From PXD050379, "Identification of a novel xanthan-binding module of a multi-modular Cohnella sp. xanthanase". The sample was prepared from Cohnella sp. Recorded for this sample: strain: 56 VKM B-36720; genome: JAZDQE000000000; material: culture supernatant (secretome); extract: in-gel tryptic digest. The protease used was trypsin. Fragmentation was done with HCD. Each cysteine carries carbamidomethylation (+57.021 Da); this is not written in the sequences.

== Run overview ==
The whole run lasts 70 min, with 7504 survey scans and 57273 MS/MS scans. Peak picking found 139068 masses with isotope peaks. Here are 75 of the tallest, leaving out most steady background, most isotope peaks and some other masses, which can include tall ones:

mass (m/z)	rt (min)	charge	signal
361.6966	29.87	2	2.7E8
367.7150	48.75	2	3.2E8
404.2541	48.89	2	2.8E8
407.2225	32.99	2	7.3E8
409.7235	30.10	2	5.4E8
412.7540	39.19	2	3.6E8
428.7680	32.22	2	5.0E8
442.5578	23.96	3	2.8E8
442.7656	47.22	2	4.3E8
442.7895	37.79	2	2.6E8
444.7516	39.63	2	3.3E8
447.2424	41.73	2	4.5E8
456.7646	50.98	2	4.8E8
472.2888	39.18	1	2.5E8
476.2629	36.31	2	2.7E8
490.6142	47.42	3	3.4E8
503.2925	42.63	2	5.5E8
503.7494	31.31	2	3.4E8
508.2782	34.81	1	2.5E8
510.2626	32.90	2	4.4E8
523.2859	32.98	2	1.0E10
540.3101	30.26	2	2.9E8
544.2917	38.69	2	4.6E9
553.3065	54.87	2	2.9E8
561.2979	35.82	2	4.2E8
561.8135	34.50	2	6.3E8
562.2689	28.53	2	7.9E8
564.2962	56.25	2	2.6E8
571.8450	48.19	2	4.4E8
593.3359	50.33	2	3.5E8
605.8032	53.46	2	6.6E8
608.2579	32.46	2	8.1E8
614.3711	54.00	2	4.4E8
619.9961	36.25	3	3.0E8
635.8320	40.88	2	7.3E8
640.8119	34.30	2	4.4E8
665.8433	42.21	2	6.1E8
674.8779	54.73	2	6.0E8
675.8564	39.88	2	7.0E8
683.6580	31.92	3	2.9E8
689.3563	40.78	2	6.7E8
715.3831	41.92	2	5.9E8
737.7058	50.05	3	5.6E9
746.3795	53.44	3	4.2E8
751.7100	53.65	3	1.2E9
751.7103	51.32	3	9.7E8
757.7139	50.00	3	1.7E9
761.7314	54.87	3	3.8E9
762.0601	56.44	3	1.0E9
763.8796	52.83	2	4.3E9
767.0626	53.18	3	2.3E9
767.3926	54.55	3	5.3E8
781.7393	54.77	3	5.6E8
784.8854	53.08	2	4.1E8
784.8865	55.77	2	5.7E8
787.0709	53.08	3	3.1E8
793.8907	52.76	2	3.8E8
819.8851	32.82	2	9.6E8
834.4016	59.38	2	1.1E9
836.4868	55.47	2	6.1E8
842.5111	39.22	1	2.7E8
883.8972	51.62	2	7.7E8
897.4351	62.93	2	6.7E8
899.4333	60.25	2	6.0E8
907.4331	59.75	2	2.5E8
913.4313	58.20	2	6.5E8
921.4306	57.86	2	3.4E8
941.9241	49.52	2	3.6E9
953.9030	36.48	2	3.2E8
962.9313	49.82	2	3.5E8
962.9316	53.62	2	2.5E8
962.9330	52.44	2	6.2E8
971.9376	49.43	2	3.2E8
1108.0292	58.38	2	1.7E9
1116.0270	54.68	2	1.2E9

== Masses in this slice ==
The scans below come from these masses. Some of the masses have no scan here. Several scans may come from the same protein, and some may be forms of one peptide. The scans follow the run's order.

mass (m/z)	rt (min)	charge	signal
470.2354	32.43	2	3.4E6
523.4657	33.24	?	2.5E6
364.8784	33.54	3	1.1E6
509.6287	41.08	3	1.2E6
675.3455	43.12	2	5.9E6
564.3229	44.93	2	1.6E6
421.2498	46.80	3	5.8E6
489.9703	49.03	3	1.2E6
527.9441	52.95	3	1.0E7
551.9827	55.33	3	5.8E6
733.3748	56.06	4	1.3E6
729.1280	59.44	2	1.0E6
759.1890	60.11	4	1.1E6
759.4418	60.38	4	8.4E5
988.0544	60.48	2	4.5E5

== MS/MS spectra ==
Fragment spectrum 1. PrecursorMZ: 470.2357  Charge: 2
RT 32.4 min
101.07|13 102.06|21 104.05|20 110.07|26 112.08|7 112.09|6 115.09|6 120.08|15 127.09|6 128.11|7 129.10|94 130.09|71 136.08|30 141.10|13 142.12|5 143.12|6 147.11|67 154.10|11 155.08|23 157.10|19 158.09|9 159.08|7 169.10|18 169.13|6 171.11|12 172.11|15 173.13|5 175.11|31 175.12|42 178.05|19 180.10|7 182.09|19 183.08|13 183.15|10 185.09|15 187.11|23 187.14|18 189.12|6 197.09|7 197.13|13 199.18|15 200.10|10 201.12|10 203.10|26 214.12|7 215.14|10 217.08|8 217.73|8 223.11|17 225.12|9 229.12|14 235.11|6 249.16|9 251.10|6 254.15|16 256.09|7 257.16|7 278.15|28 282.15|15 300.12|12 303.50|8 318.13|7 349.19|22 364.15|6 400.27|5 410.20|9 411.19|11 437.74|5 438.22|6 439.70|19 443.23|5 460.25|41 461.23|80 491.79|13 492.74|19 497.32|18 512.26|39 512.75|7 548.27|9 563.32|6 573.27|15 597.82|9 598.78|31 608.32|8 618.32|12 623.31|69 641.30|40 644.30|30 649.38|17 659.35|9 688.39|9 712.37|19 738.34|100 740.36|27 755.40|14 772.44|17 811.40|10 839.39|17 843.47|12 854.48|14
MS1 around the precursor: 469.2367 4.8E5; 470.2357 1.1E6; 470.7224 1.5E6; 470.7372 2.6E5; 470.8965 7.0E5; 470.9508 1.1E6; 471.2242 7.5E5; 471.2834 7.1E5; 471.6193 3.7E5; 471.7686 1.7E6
Rank 1: QAVEYAMK 99%
Peak annotations:
101.07  a(1)
102.06  immonium E
104.05  immonium M
129.10  y(1)-H2O
130.09  y(1)-NH3
136.08  immonium Y
147.11  y(1)
172.11  a(2)
182.09  b(2)-H2O
183.08  b(2)-NH3
200.10  b(2)
278.15  y(2)
282.15  b(3)-NH3
349.19  y(3)
364.15  EYA internal
410.20  b(4)-H2O
411.19  b(4)-NH3
461.23  precursor-H2O++
512.26  y(4)
573.27  b(5)-H2O
641.30  y(5)
644.30  b(6)-H2O
740.36  y(6)
811.40  y(7)

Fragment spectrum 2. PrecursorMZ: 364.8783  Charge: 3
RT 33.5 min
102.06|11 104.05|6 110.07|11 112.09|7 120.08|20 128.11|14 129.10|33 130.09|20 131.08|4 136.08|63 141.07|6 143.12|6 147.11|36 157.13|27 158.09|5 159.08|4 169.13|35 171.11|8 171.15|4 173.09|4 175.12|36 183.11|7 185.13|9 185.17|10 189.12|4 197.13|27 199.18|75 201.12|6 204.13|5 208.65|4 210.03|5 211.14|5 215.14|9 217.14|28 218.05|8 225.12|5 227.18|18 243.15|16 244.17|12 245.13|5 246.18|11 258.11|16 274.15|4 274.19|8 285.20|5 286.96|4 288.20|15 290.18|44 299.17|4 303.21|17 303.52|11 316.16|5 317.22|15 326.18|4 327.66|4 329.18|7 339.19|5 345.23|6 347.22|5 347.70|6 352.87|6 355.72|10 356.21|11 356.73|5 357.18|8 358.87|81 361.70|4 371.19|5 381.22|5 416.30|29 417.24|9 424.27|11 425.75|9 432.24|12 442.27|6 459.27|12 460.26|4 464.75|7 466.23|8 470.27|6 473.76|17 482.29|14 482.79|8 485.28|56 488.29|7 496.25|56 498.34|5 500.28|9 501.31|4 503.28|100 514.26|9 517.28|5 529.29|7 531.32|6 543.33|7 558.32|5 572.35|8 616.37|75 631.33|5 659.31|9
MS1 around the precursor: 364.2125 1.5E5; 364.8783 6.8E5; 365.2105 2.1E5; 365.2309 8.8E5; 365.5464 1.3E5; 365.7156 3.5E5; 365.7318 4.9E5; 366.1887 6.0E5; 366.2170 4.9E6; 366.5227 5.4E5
Rank 1: ELRDYLRK 99%
Peak annotations:
102.06  a(1)
112.09  immonium R-NH3
129.10  y(1)-H2O
130.09  y(1)-NH3
136.08  immonium Y
147.11  y(1)
208.65  y(3)++
215.14  a(2)
225.12  b(2)-H2O
290.18  y(4)++
303.21  y(2)
358.87  precursor-H2O+++
381.22  b(3)-H2O
416.30  y(3)
425.75  y(6)++
464.75  b(7)-H2O++
473.76  b(7)++
482.29  y(7)++
496.25  b(4)-H2O
514.26  b(4)
659.31  b(5)-H2O

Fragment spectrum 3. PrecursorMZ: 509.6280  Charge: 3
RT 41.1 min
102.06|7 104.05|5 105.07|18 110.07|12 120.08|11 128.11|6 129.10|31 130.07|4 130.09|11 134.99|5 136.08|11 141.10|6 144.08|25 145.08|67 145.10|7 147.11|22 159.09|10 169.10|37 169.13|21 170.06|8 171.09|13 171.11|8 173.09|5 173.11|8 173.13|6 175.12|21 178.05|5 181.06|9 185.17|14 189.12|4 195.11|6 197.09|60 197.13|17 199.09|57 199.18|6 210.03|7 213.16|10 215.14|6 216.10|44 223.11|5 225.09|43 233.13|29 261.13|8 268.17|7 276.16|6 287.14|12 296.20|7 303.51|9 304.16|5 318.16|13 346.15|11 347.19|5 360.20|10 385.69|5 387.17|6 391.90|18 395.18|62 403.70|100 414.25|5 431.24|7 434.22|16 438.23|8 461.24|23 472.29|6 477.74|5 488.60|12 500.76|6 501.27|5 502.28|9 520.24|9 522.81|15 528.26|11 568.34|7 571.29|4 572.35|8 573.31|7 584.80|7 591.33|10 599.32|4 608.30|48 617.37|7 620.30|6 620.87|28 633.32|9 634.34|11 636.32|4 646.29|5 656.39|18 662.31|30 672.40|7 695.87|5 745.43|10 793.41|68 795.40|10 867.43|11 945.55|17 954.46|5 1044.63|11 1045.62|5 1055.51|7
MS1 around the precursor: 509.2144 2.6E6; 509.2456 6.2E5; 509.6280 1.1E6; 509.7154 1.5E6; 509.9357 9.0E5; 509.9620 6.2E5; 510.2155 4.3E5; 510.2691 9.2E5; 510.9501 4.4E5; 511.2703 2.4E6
Rank 1: SQAPVVSLQNVSK[+14.0157]R 35%; else something else 65%
Peak annotations:
175.12  y(1)
216.10  b(2)
287.14  b(3)
414.25  y(11)+++
522.81  y(9)++
572.35  y(10)++
620.87  y(11)++
656.39  y(12)++
745.43  y(6)
945.55  y(8)
1044.63  y(9)

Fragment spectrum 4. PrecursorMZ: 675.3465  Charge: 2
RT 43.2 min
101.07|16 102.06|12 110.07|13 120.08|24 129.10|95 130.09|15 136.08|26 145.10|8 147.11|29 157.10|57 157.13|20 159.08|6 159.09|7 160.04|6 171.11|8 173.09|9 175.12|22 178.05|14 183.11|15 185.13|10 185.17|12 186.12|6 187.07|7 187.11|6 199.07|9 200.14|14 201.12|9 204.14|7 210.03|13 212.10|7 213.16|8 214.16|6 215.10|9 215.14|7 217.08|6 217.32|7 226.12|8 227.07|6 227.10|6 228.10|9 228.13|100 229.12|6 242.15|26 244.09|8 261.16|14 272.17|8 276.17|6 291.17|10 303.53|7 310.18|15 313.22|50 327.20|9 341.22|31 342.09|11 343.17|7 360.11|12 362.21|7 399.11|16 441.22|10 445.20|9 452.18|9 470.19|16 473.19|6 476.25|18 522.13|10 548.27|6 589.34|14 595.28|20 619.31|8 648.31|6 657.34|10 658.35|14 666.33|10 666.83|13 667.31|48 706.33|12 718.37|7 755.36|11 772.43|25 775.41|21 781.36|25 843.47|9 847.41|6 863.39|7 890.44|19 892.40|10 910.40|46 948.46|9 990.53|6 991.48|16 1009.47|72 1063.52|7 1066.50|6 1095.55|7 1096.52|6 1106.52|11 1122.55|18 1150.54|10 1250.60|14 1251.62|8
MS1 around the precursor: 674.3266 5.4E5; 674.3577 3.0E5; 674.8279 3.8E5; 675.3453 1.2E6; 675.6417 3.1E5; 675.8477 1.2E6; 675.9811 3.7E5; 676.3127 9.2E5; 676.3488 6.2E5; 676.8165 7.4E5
Rank 1: VGAIVENPEMYK 99%
Peak annotations:
102.06  immonium E
129.10  a(2)
130.09  y(1)-NH3
136.08  immonium Y
147.11  y(1)
157.10  b(2)
157.13  AI-CO internal
185.13  AI internal
185.17  IV-CO internal
200.14  a(3)
201.12  VE-CO internal
212.10  NP internal
213.16  IV internal
227.10  PE internal
228.13  b(3)
229.12  VE internal
242.15  GAI internal
244.09  EN internal
310.18  y(2)
313.22  a(4)
341.22  b(4)
441.22  y(3)
470.19  ENPE internal
666.33  precursor-H2O++
666.83  precursor-NH3++
667.31  y(5)
781.36  y(6)
910.40  y(7)
1009.47  y(8)
1122.55  y(9)

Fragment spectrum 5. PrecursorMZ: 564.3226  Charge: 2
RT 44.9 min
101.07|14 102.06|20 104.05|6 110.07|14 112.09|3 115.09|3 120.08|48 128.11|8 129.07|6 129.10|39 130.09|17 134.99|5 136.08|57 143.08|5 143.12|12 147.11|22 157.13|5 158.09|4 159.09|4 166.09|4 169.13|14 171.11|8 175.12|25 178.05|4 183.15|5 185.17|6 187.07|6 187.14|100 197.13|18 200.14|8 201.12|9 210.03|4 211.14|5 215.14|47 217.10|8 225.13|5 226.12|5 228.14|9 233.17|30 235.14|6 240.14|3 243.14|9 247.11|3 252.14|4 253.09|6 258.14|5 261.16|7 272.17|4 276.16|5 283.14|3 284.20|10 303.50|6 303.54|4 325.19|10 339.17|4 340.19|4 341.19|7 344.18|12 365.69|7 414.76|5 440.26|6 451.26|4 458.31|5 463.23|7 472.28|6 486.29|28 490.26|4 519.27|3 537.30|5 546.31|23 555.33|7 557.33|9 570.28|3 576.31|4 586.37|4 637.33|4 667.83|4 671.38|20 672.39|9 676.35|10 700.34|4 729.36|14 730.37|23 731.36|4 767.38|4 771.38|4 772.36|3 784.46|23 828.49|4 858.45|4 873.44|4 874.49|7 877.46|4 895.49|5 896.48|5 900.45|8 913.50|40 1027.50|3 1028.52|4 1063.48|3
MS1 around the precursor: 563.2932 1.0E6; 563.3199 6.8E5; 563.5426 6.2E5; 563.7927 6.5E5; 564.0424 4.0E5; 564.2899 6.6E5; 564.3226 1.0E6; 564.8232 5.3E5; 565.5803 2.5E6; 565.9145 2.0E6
Rank 1: TLELNAPIEK 99%
Peak annotations:
102.06  immonium E
129.10  y(1)-H2O
130.09  y(1)-NH3
147.11  y(1)
187.14  a(2)
197.13  b(2)-H2O
215.14  b(2)
258.14  y(2)-H2O
276.16  y(2)
283.14  NAP internal
340.19  PIE internal
344.18  b(3)
486.29  y(4)
557.33  y(5)
671.38  y(6)
784.46  y(7)
895.49  y(8)-H2O
896.48  y(8)-NH3
913.50  y(8)

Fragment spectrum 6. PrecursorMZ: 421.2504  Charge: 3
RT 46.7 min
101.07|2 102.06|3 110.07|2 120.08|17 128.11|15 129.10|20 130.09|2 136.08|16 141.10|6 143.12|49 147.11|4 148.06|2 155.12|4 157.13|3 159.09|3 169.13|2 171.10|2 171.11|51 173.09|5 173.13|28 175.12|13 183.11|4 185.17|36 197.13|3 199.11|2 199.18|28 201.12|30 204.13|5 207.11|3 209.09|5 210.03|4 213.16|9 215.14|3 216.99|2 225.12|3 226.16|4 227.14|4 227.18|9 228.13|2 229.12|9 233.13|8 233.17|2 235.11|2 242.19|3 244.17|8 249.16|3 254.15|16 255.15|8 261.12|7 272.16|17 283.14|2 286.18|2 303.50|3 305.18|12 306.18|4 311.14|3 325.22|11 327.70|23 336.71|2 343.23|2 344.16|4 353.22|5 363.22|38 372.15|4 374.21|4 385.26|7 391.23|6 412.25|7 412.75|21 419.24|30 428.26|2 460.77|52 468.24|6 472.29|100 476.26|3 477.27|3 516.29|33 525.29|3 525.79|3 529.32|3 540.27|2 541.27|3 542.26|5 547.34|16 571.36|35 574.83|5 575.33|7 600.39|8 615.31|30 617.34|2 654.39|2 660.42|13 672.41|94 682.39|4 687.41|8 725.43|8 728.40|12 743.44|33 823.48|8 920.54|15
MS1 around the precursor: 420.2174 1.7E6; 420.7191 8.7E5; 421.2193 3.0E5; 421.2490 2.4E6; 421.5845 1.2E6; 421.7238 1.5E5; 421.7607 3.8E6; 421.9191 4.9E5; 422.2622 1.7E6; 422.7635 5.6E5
Rank 1: IVEPYLKPFR 99%
Peak annotations:
102.06  immonium E
120.08  immonium F
136.08  immonium Y
175.12  y(1)
185.17  a(2)
213.16  b(2)
374.21  PYL internal
412.25  y(6)++
419.24  y(3)
460.77  y(7)++
516.29  y(8)-H2O++
525.29  y(8)++
525.79  y(8)++ isotope
547.34  y(4)
574.83  y(9)++
575.33  y(9)++ isotope
660.42  y(5)
823.48  y(6)
920.54  y(7)

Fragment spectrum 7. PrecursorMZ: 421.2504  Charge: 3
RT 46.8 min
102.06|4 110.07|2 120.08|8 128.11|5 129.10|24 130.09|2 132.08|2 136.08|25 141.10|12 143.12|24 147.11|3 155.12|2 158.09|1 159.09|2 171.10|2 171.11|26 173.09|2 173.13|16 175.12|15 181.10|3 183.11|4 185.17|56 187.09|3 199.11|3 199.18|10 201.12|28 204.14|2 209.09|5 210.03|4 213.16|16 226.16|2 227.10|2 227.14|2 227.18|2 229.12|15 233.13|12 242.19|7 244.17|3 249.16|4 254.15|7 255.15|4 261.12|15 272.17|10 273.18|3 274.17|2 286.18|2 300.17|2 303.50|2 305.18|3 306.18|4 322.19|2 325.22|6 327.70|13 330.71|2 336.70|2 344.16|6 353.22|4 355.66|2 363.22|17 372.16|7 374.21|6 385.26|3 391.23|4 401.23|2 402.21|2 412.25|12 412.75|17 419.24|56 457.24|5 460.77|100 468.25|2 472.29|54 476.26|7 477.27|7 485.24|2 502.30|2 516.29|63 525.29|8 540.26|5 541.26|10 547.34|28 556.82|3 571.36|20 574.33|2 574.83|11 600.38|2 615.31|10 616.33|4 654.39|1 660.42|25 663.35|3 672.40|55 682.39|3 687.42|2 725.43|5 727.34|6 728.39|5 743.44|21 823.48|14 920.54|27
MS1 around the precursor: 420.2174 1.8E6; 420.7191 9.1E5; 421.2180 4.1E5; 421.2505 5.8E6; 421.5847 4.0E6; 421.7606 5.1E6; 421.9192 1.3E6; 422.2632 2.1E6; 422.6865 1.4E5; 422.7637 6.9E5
The same precursor as scan 6 and at about the same time. The peaks in common include scan 6's y(4), y(5), y(6), y(6)++, y(7), y(7)++, y(8)++ and y(9)++.
Rank 1: IVEPYLKPFR 99%
Peak annotations:
102.06  immonium E
120.08  immonium F
136.08  immonium Y
158.09  y(1)-NH3
175.12  y(1)
185.17  a(2)
199.11  EP-CO internal
201.12  VE-CO internal
209.09  EP-H2O internal
213.16  b(2)
226.16  KP internal
227.10  EP internal
229.12  VE internal
233.13  PY-CO internal
242.19  LK internal
261.12  PY internal
274.17  y(4)++
322.19  y(2)
330.71  y(5)++
374.21  PYL internal
401.23  y(3)-H2O
402.21  y(3)-NH3
412.25  y(6)++
419.24  y(3)
460.77  y(7)++
502.30  PYLK internal
516.29  y(8)-H2O++
525.29  y(8)++
547.34  y(4)
574.83  y(9)++
660.42  y(5)
823.48  y(6)
920.54  y(7)

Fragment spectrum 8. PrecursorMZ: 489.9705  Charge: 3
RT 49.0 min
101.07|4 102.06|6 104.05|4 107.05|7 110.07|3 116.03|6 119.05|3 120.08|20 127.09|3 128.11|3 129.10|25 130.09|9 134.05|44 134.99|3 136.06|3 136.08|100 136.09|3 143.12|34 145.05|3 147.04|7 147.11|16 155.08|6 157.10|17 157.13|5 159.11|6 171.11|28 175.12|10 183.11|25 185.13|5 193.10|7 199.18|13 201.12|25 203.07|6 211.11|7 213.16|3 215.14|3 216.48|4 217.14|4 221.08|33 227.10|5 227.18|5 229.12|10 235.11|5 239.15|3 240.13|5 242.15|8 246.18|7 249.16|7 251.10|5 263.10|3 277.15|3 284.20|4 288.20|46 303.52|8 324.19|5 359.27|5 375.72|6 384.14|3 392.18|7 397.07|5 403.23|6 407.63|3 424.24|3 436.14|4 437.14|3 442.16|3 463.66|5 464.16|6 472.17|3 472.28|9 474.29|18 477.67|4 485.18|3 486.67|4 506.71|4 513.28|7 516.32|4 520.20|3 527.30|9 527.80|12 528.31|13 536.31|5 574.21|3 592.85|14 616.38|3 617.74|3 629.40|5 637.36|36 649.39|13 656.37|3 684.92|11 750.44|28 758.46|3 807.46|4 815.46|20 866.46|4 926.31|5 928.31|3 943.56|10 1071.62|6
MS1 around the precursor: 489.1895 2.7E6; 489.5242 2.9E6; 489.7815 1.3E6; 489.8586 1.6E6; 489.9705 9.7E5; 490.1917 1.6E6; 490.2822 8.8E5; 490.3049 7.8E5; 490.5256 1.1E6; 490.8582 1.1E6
Rank 1: VAIIQKGELIDIR 99%
Peak annotations:
101.07  immonium Q
102.06  immonium E
143.12  a(2)
171.11  b(2)
175.12  y(1)
284.20  b(3)
288.20  y(2)
403.23  y(3)
472.28  y(8)++
516.32  y(4)
527.30  y(9)-H2O++
527.80  y(9)-NH3++
528.31  y(9)-NH3++ isotope
536.31  y(9)++
592.85  y(10)++
629.40  y(5)
649.39  y(11)++
684.92  y(12)++
815.46  y(7)
943.56  y(8)
1071.62  y(9)

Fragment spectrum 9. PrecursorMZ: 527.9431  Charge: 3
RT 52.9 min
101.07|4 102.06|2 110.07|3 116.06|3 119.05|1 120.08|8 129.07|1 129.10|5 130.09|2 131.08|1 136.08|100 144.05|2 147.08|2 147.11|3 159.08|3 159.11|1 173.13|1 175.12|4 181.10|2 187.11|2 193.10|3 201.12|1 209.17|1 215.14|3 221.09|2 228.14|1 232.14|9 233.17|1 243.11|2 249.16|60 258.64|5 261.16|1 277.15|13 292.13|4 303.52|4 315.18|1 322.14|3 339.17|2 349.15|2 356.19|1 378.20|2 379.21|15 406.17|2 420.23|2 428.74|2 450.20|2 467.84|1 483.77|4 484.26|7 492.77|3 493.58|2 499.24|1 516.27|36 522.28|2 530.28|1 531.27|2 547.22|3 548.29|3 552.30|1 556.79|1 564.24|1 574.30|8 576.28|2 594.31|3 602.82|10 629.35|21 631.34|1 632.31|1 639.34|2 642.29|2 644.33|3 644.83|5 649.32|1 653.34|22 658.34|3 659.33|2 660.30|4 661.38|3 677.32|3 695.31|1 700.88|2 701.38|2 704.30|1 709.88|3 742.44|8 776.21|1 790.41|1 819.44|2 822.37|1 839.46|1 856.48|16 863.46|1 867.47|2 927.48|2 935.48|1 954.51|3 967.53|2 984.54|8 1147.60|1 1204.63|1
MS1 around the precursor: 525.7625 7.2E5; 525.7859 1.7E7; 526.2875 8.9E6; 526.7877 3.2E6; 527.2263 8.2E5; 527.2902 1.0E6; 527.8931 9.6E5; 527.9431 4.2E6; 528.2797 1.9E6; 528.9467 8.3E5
Rank 1: YLTGYQNLIHFGR 90%
Peak annotations:
101.07  immonium Q
110.07  immonium H
120.08  immonium F
131.08  TG-CO internal
136.08  immonium Y
159.08  TG internal
175.12  y(1)
193.10  GY-CO internal
215.14  LT internal
221.09  GY internal
228.14  NL internal
232.14  y(2)
243.11  QN internal
249.16  a(2)
258.64  y(4)++
277.15  b(2)
292.13  YQ internal
315.18  y(5)++
322.14  TGY internal
349.15  GYQ internal
356.19  QNL internal
378.20  b(3)
379.21  y(3)
406.17  YQN internal
420.23  y(7)-NH3++
428.74  y(7)++
450.20  TGYQ internal
484.26  y(8)-NH3++
492.77  y(8)++
499.24  y(4)-NH3
516.27  y(4)
574.30  y(9)++
594.31  y(10)-NH3++
602.82  y(10)++
629.35  y(5)
644.33  y(11)-H2O++
644.83  y(11)-NH3++
653.34  y(11)++
700.88  y(12)-H2O++
701.38  y(12)-H2O++ isotope
709.88  y(12)++
742.44  y(6)
839.46  y(7)-NH3
856.48  y(7)
984.54  y(8)
1147.60  y(9)
1204.63  y(10)

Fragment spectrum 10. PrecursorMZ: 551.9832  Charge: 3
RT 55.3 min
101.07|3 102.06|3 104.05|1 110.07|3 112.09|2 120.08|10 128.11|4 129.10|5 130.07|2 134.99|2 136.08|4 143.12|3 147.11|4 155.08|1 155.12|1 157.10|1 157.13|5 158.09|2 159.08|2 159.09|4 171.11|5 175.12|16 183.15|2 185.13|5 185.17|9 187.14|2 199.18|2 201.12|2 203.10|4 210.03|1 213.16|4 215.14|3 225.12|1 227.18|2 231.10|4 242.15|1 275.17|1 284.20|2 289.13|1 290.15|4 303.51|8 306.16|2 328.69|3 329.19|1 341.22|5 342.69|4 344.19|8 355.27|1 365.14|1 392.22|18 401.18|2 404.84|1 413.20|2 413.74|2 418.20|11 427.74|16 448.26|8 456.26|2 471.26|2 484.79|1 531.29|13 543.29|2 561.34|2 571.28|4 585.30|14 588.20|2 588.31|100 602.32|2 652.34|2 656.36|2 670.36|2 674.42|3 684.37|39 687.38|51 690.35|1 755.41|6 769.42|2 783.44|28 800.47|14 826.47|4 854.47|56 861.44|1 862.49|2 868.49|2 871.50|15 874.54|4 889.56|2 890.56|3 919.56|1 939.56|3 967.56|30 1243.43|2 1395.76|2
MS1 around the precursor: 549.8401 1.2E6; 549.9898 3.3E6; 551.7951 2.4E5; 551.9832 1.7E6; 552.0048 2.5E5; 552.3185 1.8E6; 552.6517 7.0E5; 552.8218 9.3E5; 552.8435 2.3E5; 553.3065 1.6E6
Rank 1: ARIDEVVALVGLQDR 99%
Peak annotations:
101.07  immonium Q
102.06  immonium E
112.09  immonium R-NH3
129.10  VG-CO internal
143.12  VA-CO internal
157.10  VG internal
157.13  AL-CO internal
158.09  y(1)-NH3
171.11  VA internal
175.12  y(1)
185.13  AL internal
185.17  LV-CO internal
213.16  LV internal
242.15  LQ internal
284.20  VAL internal
290.15  y(2)
341.22  ALVG internal
342.69  b(6)++
344.19  y(6)++
392.22  b(7)++
401.18  y(3)-NH3
418.20  y(3)
427.74  b(8)++
456.26  b(4)
531.29  y(4)
585.30  b(5)
588.31  y(5)
670.36  y(6)-NH3
684.37  b(6)
687.38  y(6)
783.44  b(7)
800.47  y(7)
854.47  b(8)
871.50  y(8)
939.56  a(9)
967.56  b(9)

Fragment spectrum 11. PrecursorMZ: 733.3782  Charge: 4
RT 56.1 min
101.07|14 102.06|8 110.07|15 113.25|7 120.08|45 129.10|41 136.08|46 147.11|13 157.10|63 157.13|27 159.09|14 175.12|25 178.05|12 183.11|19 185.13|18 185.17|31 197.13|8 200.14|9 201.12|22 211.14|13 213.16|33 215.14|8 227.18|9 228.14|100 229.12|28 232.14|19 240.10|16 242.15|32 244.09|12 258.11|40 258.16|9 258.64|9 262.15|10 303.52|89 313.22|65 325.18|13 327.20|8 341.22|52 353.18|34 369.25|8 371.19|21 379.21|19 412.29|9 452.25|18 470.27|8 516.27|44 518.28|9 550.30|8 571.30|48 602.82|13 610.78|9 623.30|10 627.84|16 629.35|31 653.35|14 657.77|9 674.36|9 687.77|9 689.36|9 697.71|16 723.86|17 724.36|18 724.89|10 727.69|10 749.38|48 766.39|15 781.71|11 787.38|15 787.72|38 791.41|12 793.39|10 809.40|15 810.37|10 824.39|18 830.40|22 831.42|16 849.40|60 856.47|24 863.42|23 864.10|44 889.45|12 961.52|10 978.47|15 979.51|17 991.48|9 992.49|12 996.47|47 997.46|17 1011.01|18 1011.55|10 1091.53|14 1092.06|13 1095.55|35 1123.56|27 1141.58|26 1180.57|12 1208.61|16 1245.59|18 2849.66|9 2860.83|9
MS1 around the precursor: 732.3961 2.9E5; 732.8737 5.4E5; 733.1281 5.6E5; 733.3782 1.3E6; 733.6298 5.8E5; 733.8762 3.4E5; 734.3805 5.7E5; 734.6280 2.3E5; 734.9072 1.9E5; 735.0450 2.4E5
Rank 1: VGAIVENPEM[+15.9949]YKYLTGYQNLIHFGR via the M+2 peak 80%; else VGAIVEN[+0.9840]PEM[+15.9949]YKYLTGYQNLIHFGR via the M+1 peak 15%
A deamidated peptide is hard to tell from a heavier isotope of the unmodified one.
Peak annotations, taking the likeliest candidate:
101.07  immonium Q
102.06  immonium E
110.07  immonium H
120.08  immonium F
129.10  a(2)
136.08  immonium Y
157.10  b(2)
175.12  y(1)
200.14  a(3)
228.14  b(3)
232.14  y(2)
242.15  GAI internal
258.64  y(4)++
313.22  a(4)
341.22  b(4)
379.21  y(3)
516.27  y(4)
602.82  y(10)++
629.35  y(5)
653.35  y(11)++
749.38  y(18)+++
787.38  y(19)+++
787.72  y(19)+++ isotope
791.41  y(13)++
830.40  y(20)+++
856.47  y(7)
863.42  y(21)+++
1123.56  y(18)++
1141.58  b(20)-H2O++
1180.57  y(19)++

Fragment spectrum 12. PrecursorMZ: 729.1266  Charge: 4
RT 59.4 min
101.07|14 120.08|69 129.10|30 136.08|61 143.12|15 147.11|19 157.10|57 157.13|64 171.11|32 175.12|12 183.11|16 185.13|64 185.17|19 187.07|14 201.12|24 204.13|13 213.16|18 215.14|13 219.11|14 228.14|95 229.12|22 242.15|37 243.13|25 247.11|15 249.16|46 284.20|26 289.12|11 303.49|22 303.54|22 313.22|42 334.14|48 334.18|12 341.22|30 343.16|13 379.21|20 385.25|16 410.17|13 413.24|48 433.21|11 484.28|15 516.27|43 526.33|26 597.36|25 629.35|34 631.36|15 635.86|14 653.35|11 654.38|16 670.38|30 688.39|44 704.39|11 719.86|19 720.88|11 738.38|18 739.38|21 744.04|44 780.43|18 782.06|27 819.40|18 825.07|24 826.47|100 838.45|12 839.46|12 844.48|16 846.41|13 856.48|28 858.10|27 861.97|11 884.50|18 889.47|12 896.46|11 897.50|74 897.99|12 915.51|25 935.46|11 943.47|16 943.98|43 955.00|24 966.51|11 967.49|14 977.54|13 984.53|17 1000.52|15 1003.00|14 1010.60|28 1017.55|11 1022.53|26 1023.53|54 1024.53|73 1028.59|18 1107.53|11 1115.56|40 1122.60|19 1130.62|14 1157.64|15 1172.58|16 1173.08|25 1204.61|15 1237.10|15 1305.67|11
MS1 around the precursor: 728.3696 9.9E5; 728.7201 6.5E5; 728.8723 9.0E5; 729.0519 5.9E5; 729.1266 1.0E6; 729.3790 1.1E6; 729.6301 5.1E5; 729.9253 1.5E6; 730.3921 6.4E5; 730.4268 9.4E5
Rank 1: VGAIVENPEMYKYLTGYQNLIHFGR via the M+1 peak 95%
Peak annotations:
101.07  immonium Q
120.08  immonium F
129.10  a(2)
136.08  immonium Y
157.10  b(2)
175.12  y(1)
228.14  b(3)
242.15  GAI internal
284.20  AIV internal
313.22  a(4)
341.22  b(4)
343.16  VEN internal
379.21  y(3)
413.24  AIVE internal
516.27  y(4)
629.35  y(5)
653.35  y(11)++
744.04  y(18)+++
780.43  b(8)
782.06  y(19)+++
825.07  y(20)+++
839.46  y(7)-NH3
846.41  b(15)-NH3++
856.48  y(7)
858.10  y(21)+++
984.53  y(8)
1115.56  y(18)++
1172.58  y(19)++
1173.08  y(19)++ isotope
1204.61  y(10)
1237.10  y(20)++
1305.67  y(11)

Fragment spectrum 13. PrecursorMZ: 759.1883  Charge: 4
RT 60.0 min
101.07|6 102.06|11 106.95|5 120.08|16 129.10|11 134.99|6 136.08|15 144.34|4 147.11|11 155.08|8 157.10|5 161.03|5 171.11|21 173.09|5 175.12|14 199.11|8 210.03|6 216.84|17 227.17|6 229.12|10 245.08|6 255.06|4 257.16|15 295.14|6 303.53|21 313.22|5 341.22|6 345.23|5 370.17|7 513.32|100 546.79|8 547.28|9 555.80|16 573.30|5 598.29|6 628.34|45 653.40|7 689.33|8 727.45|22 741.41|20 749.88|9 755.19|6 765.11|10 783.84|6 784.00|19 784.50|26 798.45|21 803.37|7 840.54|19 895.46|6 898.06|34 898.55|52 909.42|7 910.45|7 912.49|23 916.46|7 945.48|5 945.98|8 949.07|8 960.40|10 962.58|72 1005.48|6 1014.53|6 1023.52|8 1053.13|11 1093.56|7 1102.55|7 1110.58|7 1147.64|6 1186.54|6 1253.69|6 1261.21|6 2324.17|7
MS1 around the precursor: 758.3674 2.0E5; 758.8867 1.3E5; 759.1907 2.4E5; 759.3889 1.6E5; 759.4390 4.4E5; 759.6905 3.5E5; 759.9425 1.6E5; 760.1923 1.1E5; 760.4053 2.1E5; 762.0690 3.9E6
Rank 1: LGVAQAILHRPALLILDEPTNGLDPAGIR 99%
Peak annotations:
101.07  immonium Q
102.06  immonium E
129.10  GV-CO internal
157.10  GV internal
171.11  b(2)
175.12  y(1)
199.11  PT internal
227.17  IL internal
229.12  LD internal
245.08  DE internal
257.16  y(5)++
313.22  a(4)
341.22  b(4)
345.23  y(3)
370.17  PTNG internal
513.32  y(5)
546.79  y(11)-H2O++
547.28  y(11)-NH3++
555.80  y(11)++
628.34  y(6)
653.40  b(7)
727.45  b(14)++
741.41  y(7)
765.11  b(22)+++
784.00  b(15)++
784.50  b(15)++ isotope
798.45  y(8)
840.54  b(16)++
895.46  y(9)-NH3
898.06  b(17)++
898.55  b(17)++ isotope
912.49  y(9)
962.58  b(18)++
1053.13  b(20)-NH3++
1093.56  y(11)-NH3
1110.58  y(11)
1261.21  b(24)++

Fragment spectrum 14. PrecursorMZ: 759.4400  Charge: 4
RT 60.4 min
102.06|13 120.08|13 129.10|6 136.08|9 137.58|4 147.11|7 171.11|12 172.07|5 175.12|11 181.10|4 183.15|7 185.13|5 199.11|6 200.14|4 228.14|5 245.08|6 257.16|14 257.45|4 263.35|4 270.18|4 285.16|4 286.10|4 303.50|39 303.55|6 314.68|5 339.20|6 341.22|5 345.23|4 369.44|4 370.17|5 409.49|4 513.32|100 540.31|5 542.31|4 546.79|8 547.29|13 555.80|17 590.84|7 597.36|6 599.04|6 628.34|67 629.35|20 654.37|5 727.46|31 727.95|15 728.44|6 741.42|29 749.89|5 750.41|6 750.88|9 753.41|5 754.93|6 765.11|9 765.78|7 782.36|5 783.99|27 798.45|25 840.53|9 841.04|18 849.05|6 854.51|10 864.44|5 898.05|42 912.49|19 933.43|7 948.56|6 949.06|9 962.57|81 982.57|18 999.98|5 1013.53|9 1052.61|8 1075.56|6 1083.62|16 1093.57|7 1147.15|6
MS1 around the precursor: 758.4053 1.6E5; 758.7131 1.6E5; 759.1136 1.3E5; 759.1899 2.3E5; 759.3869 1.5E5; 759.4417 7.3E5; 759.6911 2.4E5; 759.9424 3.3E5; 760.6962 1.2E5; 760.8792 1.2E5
Rank 1: LGVAQAILHRPALLILDEPTNGLDPAGIR via the M+1 peak 99%
Peak annotations:
102.06  immonium E
171.11  b(2)
172.07  NG internal
175.12  y(1)
181.10  PT-H2O internal
185.13  AI internal
199.11  PT internal
228.14  GVA internal
245.08  DE internal
257.16  y(5)++
270.18  b(3)
285.16  NGL internal
314.68  y(6)++
339.20  PAGI internal
341.22  b(4)
345.23  y(3)
370.17  PTNG internal
513.32  y(5)
540.31  b(6)
546.79  y(11)-H2O++
547.29  y(11)-NH3++
555.80  y(11)++
599.04  b(17)+++
628.34  y(6)
727.46  b(14)++
741.42  y(7)
754.93  precursor-NH3++++
765.11  b(22)+++
783.99  b(15)++
798.45  y(8)
840.53  b(16)++
841.04  b(16)++ isotope
898.05  b(17)++
912.49  y(9)
962.57  b(18)++
1013.53  y(10)
1052.61  b(20)-H2O++
1093.57  y(11)-NH3
1147.15  b(22)++

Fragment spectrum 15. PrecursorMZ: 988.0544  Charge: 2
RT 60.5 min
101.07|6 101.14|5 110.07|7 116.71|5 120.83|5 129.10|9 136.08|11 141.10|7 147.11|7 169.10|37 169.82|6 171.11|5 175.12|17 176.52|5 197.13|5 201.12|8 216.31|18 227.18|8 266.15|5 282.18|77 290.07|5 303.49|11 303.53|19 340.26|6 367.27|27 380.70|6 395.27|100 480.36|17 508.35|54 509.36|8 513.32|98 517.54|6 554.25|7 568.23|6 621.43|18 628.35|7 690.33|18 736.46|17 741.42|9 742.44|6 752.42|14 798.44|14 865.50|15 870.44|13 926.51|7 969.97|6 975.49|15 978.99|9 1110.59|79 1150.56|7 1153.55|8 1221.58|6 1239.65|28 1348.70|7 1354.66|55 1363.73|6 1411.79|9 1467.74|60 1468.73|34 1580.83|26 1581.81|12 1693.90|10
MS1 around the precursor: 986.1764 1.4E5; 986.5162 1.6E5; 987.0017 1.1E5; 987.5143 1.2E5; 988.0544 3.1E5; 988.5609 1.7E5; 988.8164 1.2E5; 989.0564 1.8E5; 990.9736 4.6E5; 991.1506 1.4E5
Against scan 13, the neutral mass is about 1058.63 Da lighter. The peaks in common include that scan's y(1), y(5), y(7), y(8) and y(11).
Rank 1: PALLILDEPTNGLDPAGIR 99%
Peak annotations:
141.10  a(2)
169.10  b(2)
171.11  GL internal
175.12  y(1)
227.18  LL internal
282.18  b(3)
340.26  LLI internal
367.27  a(4)
395.27  b(4)
480.36  a(5)
508.35  b(5)
513.32  y(5)
621.43  b(6)
736.46  b(7)
741.42  y(7)
798.44  y(8)
865.50  b(8)
1110.59  y(11)
1239.65  y(12)
1354.66  y(13)
1467.74  y(14)
1580.83  y(15)
1693.90  y(16)

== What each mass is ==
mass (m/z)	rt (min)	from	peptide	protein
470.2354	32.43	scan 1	QAVEYAMK	gatB
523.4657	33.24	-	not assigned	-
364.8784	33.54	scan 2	ELRDYLRK	ABC transporter ATP-binding protein (A0ABT6TBI4)
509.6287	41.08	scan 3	SQAPVVSLQNVSK[+14.0157]R (only a guess)	ABC transporter ATP-binding protein (A0ABT6TBI4), if the peptide is right
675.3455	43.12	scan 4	VGAIVENPEMYK	ABC transporter ATP-binding protein (A0ABT6TBI4)
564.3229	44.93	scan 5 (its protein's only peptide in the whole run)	TLELNAPIEK	SRPBCC domain-containing protein (A0ABT6TB99) (rests on one peptide)
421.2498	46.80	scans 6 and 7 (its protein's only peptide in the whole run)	IVEPYLKPFR	YggT family protein (A0ABT6TI75) (rests on one peptide)
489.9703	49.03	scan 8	VAIIQKGELIDIR	ABC transporter ATP-binding protein (A0ABT6TBI4)
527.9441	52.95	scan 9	YLTGYQNLIHFGR	ABC transporter ATP-binding protein (A0ABT6TBI4)
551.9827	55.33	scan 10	ARIDEVVALVGLQDR	ABC transporter ATP-binding protein (A0ABT6TBI4)
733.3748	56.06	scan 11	VGAIVENPEM[+15.9949]YKYLTGYQNLIHFGR via the M+2 peak (uncertain)	ABC transporter ATP-binding protein (A0ABT6TBI4)
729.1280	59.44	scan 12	VGAIVENPEMYKYLTGYQNLIHFGR via the M+1 peak	ABC transporter ATP-binding protein (A0ABT6TBI4)
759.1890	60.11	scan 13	LGVAQAILHRPALLILDEPTNGLDPAGIR	ABC transporter ATP-binding protein (A0ABT6TBI4)
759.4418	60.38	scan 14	LGVAQAILHRPALLILDEPTNGLDPAGIR via the M+1 peak	ABC transporter ATP-binding protein (A0ABT6TBI4)
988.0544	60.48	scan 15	PALLILDEPTNGLDPAGIR	ABC transporter ATP-binding protein (A0ABT6TBI4)

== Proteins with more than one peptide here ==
- Scans 2, 4, 8, 9, 10, 11, 12, 13, 14 and 15: 8 peptides of ABC transporter ATP-binding protein (KB449_04345, A0ABT6TBI4, Cohnella hashimotonis). These scans cover residues 81-105, 113-127, 143-179 and 205-217 of its 307 residues. Scan 3 may belong here too.